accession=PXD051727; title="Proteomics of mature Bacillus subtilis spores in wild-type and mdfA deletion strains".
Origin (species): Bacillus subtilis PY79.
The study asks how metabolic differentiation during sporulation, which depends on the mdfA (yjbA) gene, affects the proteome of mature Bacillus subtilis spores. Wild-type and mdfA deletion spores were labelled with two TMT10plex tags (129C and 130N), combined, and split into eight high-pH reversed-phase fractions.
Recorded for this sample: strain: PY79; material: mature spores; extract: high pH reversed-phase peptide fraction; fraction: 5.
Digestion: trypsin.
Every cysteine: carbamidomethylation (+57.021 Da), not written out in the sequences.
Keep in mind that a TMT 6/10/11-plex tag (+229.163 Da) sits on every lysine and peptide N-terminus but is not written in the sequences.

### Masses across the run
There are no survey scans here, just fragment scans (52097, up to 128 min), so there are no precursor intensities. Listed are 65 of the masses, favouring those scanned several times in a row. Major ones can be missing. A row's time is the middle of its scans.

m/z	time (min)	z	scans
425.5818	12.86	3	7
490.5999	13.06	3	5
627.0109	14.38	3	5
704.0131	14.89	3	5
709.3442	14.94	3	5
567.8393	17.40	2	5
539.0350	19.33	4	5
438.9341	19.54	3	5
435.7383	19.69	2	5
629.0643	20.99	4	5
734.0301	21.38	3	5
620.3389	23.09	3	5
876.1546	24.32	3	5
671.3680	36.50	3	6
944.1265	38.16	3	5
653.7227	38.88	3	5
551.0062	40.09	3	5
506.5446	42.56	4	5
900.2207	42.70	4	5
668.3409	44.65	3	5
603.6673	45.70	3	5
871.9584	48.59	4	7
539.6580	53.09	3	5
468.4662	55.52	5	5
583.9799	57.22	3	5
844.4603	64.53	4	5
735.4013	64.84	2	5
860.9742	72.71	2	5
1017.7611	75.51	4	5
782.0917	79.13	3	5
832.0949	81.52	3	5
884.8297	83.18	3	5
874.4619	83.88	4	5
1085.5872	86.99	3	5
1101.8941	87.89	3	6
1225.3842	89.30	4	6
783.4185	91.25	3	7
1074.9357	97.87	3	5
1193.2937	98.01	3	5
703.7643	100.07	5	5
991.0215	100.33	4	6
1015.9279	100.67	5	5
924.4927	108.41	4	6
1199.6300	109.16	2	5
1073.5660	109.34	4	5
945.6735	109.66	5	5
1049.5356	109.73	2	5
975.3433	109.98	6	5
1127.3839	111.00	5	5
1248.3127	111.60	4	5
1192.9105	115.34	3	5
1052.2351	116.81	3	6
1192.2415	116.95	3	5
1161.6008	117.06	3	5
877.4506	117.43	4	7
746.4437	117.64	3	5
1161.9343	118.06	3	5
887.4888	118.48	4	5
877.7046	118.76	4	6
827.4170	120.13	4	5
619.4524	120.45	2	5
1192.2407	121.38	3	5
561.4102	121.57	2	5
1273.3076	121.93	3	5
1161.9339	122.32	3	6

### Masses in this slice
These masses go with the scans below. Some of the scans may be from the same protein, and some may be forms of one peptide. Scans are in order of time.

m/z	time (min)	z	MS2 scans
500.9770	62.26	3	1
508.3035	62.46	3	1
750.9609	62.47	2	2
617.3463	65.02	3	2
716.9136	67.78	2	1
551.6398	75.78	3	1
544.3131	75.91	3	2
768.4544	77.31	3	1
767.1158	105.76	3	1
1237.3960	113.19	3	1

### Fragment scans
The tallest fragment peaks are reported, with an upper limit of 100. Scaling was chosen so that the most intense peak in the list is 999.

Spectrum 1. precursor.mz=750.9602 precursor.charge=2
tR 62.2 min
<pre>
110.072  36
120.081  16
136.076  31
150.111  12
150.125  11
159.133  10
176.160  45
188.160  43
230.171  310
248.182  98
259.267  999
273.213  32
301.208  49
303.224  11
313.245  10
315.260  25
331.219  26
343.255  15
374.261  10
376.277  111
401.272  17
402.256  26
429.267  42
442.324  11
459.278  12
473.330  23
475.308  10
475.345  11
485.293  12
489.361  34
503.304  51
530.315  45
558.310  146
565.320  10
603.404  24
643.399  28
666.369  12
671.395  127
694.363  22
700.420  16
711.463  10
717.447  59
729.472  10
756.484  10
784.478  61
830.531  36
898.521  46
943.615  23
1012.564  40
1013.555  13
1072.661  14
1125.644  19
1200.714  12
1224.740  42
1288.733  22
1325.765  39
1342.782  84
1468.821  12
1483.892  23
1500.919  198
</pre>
Assignment: AQELINNLK
Confidence: firm
Labelled peaks: 230.171 = tag ion | 1500.919 = parent | 558.310 = b3 | 671.395 = b4 | 376.277 = y1 | 784.478 = b5 | 717.447 = y4 | 301.208 = b1 | 898.521 = b6 | 530.315 = a3 | 429.267 = b2 | 1012.564 = b7 | 830.531 = y5 | 489.361 = y2 | 273.213 = a1 | 643.399 = a4 | 603.404 = y3 | 943.615 = y6 | 1125.644 = b8 | 401.272 = a2 | 700.420 = y4-NH3 | 1072.661 = y7 | 1200.714 = y8 | 756.484 = a5

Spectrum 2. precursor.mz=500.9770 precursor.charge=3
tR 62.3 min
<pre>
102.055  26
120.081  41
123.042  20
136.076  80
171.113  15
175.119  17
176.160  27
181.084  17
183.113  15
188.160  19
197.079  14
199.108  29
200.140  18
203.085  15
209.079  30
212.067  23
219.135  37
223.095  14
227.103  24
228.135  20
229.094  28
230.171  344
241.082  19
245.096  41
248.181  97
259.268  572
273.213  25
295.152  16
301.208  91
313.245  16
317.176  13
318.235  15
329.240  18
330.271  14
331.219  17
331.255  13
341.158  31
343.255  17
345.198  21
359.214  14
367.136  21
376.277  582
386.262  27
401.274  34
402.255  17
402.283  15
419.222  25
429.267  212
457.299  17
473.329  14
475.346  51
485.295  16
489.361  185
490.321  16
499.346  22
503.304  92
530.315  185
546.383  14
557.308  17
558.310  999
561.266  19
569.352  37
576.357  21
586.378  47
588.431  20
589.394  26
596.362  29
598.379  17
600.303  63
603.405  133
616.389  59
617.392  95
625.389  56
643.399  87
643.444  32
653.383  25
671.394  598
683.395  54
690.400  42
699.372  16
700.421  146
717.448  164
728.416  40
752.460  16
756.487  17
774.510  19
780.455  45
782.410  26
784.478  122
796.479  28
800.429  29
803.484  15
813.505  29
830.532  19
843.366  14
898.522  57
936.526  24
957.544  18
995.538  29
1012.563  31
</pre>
The same neutral mass as scan 1, at another charge and at about the same time. Recurring here: scan 1's b5, b6, b7, y1, y2, y3, y4 and y5.
Assignment: AQELINNLK
Confidence: firm
Labelled peaks: 558.310 = b3 | 671.394 = b4 | 376.277 = y1 | 230.171 = tag ion | 429.267 = b2 | 530.315 = a3 | 489.361 = y2 | 717.448 = y4 | 700.421 = y4-NH3 | 603.405 = y3 | 784.478 = b5 | 301.208 = b1 | 643.399 = a4 | 898.522 = b6 | 586.378 = y3-NH3 | 401.274 = a2 | 1012.563 = b7 | 813.505 = y5-NH3 | 995.538 = b7-NH3 | 229.094 = internal-NN | 102.055 = immonium E | 273.213 = a1 | 653.383 = b4-H2O | 228.135 = internal-IN | 830.532 = y5 | 200.140 = internal-IN-CO | 756.487 = a5

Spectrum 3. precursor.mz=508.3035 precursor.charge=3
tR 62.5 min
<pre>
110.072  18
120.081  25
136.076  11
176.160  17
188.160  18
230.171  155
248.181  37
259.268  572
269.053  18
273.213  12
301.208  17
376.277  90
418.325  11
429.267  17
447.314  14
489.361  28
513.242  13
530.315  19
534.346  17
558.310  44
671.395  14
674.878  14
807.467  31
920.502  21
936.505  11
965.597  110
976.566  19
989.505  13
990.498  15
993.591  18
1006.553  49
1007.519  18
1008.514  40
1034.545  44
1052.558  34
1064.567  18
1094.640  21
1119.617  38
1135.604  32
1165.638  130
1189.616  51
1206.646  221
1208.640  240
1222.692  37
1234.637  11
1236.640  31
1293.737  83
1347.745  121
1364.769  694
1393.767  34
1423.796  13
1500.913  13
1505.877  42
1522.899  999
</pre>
Assignment: no confident match

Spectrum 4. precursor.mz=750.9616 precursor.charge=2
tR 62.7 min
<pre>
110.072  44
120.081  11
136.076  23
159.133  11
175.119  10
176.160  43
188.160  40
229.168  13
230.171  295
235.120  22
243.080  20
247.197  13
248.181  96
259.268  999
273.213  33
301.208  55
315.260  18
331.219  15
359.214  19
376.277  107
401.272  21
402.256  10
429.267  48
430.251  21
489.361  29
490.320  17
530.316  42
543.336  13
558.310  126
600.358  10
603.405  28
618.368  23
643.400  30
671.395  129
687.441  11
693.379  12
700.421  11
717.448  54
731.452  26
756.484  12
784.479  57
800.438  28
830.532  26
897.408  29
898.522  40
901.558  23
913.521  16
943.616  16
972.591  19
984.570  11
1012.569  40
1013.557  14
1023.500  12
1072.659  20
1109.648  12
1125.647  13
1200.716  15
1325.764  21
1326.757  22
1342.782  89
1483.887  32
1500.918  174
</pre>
The same neutral mass as scan 2, in a different charge state and at about the same time. Shared peaks include that scan's b5, b6, b7, y1, y2, y3, y4 and y5.
Assignment: AQELINNLK
Confidence: firm
Labelled peaks: 230.171 = tag ion | 1500.918 = parent | 671.395 = b4 | 558.310 = b3 | 376.277 = y1 | 784.479 = b5 | 301.208 = b1 | 717.448 = y4 | 429.267 = b2 | 530.316 = a3 | 1012.569 = b7 | 898.522 = b6 | 273.213 = a1 | 643.400 = a4 | 489.361 = y2 | 603.405 = y3 | 830.532 = y5 | 401.272 = a2 | 1072.659 = y7 | 943.616 = y6 | 1200.716 = y8 | 1125.647 = b8 | 756.484 = a5 | 700.421 = y4-NH3 | 984.570 = a7

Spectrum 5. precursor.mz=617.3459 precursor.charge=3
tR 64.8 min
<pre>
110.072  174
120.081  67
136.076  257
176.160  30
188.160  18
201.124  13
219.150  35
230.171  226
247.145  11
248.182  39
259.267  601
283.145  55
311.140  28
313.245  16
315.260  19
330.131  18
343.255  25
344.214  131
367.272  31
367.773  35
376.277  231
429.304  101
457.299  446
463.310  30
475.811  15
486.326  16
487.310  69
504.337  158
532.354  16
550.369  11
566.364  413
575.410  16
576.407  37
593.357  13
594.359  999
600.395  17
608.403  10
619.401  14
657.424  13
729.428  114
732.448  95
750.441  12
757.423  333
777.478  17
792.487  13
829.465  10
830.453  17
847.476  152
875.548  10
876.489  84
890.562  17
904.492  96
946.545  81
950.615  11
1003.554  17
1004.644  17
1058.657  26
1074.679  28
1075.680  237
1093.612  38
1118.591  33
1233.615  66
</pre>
Assignment: NLHYFVDDLQK
Confidence: firm
Labelled peaks: 594.359 = b3 | 457.299 = b2 | 566.364 = a3 | 757.423 = b4 | 136.076 = immonium Y | 376.277 = y1 | 230.171 = tag ion | 110.072 = immonium H | 504.337 = y2 | 847.476 = y5 | 344.214 = b1 | 729.428 = a4 | 429.304 = a2 | 904.492 = b5 | 732.448 = y4 | 946.545 = y6 | 487.310 = y2-NH3 | 120.081 = immonium F | 1233.615 = b8 | 283.145 = internal-YF-CO | 1093.612 = y7 | 219.150 = internal-FV-CO | 1118.591 = b7 | 311.140 = internal-YF | 330.131 = internal-VDD | 830.453 = y5-NH3 | 600.395 = y3-NH3 | 1003.554 = b6 | 486.326 = y2-H2O | 247.145 = internal-FV | 829.465 = y5-H2O

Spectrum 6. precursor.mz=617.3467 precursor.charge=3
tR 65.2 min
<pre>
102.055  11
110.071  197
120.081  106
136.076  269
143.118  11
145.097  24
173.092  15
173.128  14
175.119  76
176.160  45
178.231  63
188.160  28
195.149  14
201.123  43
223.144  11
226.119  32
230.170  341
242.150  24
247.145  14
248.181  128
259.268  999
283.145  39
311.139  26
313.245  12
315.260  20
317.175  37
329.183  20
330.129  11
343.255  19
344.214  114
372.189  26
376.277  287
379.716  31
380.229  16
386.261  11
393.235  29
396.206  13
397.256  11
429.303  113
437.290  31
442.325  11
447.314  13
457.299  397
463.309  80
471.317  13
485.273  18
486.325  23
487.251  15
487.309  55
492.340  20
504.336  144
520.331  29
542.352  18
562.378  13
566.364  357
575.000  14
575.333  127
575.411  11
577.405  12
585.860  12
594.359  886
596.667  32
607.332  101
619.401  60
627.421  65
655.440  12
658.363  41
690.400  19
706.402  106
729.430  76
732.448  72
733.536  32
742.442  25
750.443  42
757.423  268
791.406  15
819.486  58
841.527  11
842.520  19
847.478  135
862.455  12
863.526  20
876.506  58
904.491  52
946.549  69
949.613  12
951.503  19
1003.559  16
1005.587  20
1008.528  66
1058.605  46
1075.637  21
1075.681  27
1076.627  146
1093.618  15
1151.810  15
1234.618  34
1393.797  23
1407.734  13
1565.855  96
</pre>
The same precursor as scan 5 and at about the same time. Recurring here: scan 5's b5, b6, y1, y2, y4, y5, y6 and y7.
Assignment: NLHYFVDDLQK
Confidence: firm
Labelled peaks: 594.359 = b3 | 457.299 = b2 | 566.364 = a3 | 230.170 = tag ion | 376.277 = y1 | 136.076 = immonium Y | 757.423 = b4 | 110.071 = immonium H | 504.336 = y2 | 847.478 = y5 | 344.214 = b1 | 429.303 = a2 | 120.081 = immonium F | 729.430 = a4 | 732.448 = y4 | 946.549 = y6 | 487.309 = y2-NH3 | 904.491 = b5 | 283.145 = internal-YF-CO | 311.139 = internal-YF | 242.150 = internal-LQ | 486.325 = y2-H2O | 1003.559 = b6 | 1093.618 = y7 | 247.145 = internal-FV | 330.129 = internal-VDD

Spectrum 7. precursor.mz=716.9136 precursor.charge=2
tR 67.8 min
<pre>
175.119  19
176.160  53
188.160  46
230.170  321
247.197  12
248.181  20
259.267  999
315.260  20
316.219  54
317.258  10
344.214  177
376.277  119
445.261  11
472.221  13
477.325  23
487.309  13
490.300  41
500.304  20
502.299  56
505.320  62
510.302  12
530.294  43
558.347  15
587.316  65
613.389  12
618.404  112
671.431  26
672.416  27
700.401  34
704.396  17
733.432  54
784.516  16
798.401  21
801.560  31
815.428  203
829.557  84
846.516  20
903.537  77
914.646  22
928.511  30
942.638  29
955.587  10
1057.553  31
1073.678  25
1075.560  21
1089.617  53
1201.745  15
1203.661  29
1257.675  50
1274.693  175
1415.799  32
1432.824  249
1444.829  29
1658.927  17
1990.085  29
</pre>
Assignment: NWGLDIEK
Confidence: firm
Labelled peaks: 230.170 = tag ion | 1432.824 = parent | 815.428 = b5 | 344.214 = b1 | 376.277 = y1 | 618.404 = y3 | 903.537 = y6 | 587.316 = b3 | 505.320 = y2 | 502.299 = a2 | 733.432 = y4 | 316.219 = a1 | 1089.617 = y7 | 530.294 = b2 | 700.401 = b4 | 1057.553 = b7 | 928.511 = b6 | 798.401 = b5-NH3 | 846.516 = y5 | 472.221 = internal-WGLD | 487.309 = y2-H2O
Apparently also in the isolation window: LKEIMQQDVDITTR/3 at m/z 716.74, with 175.119 = y1 | 490.300 = y4 | 704.396 = y6 | 829.557 = b3 | 942.638 = b4 | 1073.678 = b5 | 1201.745 = b6 | 1444.829 = b8 | 1658.927 = b10

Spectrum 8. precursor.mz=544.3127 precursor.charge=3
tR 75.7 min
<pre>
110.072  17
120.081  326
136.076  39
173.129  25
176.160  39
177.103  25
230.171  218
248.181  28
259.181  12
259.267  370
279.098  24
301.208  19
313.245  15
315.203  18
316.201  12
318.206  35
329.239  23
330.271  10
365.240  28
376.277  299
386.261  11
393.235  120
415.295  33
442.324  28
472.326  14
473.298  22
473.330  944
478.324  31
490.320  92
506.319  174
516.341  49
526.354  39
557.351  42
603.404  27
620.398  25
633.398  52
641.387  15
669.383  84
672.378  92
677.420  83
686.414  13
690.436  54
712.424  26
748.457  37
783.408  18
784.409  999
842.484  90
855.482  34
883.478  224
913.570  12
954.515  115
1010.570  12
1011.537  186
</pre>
Assignment: YIYDVAGFPK
Confidence: firm
Labelled peaks: 784.409 = b4 | 473.330 = y2 | 120.081 = immonium F | 376.277 = y1 | 883.478 = b5 | 230.171 = tag ion | 1011.537 = b7 | 506.319 = b2 | 393.235 = b1 | 954.515 = b6 | 669.383 = b3 | 677.420 = y4 | 136.076 = immonium Y | 748.457 = y5 | 855.482 = a5 | 478.324 = a2 | 365.240 = a1 | 620.398 = y3 | 279.098 = internal-YD | 641.387 = a3

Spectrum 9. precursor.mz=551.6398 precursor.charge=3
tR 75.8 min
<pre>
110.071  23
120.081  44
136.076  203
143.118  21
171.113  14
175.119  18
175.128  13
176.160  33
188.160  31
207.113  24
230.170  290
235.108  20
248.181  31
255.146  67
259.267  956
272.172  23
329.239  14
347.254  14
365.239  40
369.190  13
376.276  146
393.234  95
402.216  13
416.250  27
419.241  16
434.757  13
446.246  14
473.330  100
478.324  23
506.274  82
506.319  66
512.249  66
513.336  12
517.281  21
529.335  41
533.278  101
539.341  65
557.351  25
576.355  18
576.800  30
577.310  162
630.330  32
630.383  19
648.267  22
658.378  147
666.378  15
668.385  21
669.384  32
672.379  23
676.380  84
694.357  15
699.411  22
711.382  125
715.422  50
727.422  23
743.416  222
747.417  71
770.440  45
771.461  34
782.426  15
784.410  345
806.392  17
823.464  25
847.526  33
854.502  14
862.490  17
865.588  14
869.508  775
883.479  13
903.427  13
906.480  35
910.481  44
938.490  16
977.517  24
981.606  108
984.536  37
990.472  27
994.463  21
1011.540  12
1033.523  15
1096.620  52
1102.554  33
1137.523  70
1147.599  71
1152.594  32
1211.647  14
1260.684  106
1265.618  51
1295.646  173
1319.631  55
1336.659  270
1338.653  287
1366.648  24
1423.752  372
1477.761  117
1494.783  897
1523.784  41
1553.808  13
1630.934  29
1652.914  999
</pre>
Assignment: unidentified

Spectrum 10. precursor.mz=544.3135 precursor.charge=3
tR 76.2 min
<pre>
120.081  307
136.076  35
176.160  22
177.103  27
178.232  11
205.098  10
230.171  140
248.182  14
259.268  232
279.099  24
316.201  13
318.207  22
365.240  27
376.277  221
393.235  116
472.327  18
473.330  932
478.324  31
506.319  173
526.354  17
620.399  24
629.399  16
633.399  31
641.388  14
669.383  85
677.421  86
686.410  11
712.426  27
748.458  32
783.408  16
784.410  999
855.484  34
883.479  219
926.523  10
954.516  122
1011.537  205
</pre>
The same precursor as scan 8. Recurring here: scan 8's b5, b6, b7, y1, y2, y3, y4 and y5.
Assignment: YIYDVAGFPK
Confidence: firm
Labelled peaks: 784.410 = b4 | 473.330 = y2 | 120.081 = immonium F | 376.277 = y1 | 883.479 = b5 | 1011.537 = b7 | 506.319 = b2 | 230.171 = tag ion | 954.516 = b6 | 393.235 = b1 | 677.421 = y4 | 669.383 = b3 | 136.076 = immonium Y | 855.484 = a5 | 748.458 = y5 | 478.324 = a2 | 177.103 = internal-GF-CO | 365.240 = a1 | 620.399 = y3 | 279.099 = internal-YD | 641.388 = a3 | 205.098 = internal-GF | 926.523 = a6

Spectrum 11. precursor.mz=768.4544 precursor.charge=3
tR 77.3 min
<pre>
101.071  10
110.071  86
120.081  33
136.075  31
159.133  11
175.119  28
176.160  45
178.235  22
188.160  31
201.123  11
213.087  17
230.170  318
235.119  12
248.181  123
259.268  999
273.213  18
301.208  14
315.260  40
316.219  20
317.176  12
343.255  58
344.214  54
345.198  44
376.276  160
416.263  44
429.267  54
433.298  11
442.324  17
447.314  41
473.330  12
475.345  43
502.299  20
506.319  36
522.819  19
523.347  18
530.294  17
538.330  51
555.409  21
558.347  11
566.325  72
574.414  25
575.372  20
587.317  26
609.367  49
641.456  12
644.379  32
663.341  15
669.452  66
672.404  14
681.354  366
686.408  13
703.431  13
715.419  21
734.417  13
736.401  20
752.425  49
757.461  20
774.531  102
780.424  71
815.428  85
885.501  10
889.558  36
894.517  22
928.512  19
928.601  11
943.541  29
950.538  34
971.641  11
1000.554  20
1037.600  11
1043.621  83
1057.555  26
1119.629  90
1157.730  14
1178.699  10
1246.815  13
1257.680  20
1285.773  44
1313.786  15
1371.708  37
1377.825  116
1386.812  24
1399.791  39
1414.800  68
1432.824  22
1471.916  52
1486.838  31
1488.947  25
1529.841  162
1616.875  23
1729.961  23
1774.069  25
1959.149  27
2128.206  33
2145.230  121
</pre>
Compared with scan 7, the neutral mass is about 870.53 Da heavier. Recurring here: scan 7's b1, b2, b3, b5, b6, b7 and y1. Shifted by that mass: that scan's y3 to 1488.947 (y9 here), y6 to 1774.069 (y12 here).
Assignment: NWGLDIEKN[Deamidated]SIVVK
Confidence: firm
Labelled peaks: 230.170 = tag ion | 1529.841 = b9 | 376.276 = y1 | 774.531 = y5 | 815.428 = b5 | 344.214 = b1 | 1471.916 = y9-NH3 | 475.345 = y2 | 889.558 = y6 | 587.317 = b3 | 1057.555 = b7 | 1774.069 = y12 | 1488.947 = y9 | 574.414 = y3 | 1616.875 = b10 | 1729.961 = b11 | 715.419 = internal-DIEK | 502.299 = a2 | 316.219 = a1 | 928.512 = b6 | 530.294 = b2 | 1246.815 = y7

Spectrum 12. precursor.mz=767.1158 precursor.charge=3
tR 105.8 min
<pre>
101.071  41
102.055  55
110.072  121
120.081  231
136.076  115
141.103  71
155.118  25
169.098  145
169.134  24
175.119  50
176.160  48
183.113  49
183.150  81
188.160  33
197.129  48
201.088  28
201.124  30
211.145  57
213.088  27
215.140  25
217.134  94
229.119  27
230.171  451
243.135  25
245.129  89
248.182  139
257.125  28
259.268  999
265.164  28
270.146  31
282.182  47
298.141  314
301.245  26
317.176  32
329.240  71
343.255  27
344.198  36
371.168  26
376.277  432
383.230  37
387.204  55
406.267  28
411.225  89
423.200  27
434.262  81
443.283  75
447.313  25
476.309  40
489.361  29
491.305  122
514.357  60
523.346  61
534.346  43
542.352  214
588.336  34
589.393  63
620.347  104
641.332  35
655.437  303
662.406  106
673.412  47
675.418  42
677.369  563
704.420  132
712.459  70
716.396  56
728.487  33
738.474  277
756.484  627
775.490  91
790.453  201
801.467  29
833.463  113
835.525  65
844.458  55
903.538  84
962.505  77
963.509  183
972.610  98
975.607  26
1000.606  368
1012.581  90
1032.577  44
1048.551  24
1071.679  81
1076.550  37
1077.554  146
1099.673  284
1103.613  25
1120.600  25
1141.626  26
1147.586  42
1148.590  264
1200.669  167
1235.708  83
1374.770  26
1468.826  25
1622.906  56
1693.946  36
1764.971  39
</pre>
Assignment: VNVLTPFVPAELIGEDK
Confidence: firm
Labelled peaks: 756.484 = b5 | 677.369 = y4 | 230.171 = tag ion | 376.277 = y1 | 1000.606 = b7 | 298.141 = internal-PAE | 655.437 = b4 | 1099.673 = b8 | 738.474 = b5-H2O | 120.081 = immonium F | 542.352 = b3 | 790.453 = y5 | 1200.669 = y9 | 169.098 = internal-PA | 491.305 = y2 | 620.347 = y3 | 972.610 = a7 | 217.134 = internal-PF-CO | 245.129 = internal-PF | 411.225 = internal-PAEL | 903.538 = y6 | 1071.679 = a8 | 443.283 = b2 | 141.103 = internal-PA-CO | 329.240 = b1 | 835.525 = b6-H2O | 514.357 = a3 | 102.055 = immonium E | 197.129 = internal-VP | 1032.577 = y7 | 344.198 = internal-PFV | 641.332 = internal-PFVPAE | 728.487 = a5 | 201.088 = internal-AE | 301.245 = a1 | 1103.613 = y8 | 243.135 = internal-EL | 215.140 = internal-LT | 169.134 = internal-VP-CO

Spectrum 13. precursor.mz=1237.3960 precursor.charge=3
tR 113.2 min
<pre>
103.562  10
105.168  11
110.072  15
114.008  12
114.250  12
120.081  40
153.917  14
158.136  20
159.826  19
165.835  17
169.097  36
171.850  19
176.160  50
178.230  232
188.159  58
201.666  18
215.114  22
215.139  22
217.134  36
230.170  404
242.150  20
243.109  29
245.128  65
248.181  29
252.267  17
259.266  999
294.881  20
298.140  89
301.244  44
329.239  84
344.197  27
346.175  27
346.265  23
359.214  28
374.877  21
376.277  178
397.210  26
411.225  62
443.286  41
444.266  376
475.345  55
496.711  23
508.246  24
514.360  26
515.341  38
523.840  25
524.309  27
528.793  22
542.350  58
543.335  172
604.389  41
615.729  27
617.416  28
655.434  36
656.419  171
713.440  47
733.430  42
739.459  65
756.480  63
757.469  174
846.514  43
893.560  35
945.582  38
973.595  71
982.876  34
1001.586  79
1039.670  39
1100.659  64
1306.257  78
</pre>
Assignment: VN[Deamidated]VLTPFVPAELIGEDKIEQLVLEEVK
Confidence: good
Labelled peaks: 230.170 = tag ion | 444.266 = b2 | 376.277 = y1 | 757.469 = b5 | 543.335 = b3 | 656.419 = b4 | 298.140 = internal-PAE | 329.239 = b1 | 1001.586 = b7 | 973.595 = a7 | 739.459 = b5-H2O | 1100.659 = b8 | 411.225 = internal-PAEL | 475.345 = y2 | 301.244 = a1 | 846.514 = y5 | 733.430 = y4 | 604.389 = y3 | 120.081 = immonium F | 945.582 = y6 | 515.341 = a3 | 893.560 = y11^2+ | 344.197 = internal-PFV | 524.309 = internal-PAELI | 346.175 = internal-TPF | 397.210 = internal-VPAE

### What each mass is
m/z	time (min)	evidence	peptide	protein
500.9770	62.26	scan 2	AQELINNLK	yumC
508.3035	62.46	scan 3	not assigned	-
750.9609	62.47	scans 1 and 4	AQELINNLK	yumC
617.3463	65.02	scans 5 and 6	NLHYFVDDLQK	yumC
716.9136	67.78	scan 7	NWGLDIEK	yumC
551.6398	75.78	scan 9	not assigned	-
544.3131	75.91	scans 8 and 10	YIYDVAGFPK	yumC
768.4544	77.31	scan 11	NWGLDIEKN[Deamidated]SIVVK	yumC
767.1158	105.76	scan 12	VNVLTPFVPAELIGEDK	yumC
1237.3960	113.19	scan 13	VN[Deamidated]VLTPFVPAELIGEDKIEQLVLEEVK	yumC

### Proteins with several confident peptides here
- Scans 1, 2, 4, 5, 6, 7, 8, 10, 11, 12 and 13: 7 peptides of Ferredoxin--NADP reductase 2 (yumC, O05268). These scans cover residues 54-63, 66-74, 141-151, 204-230 and 257-270 of its 332 residues.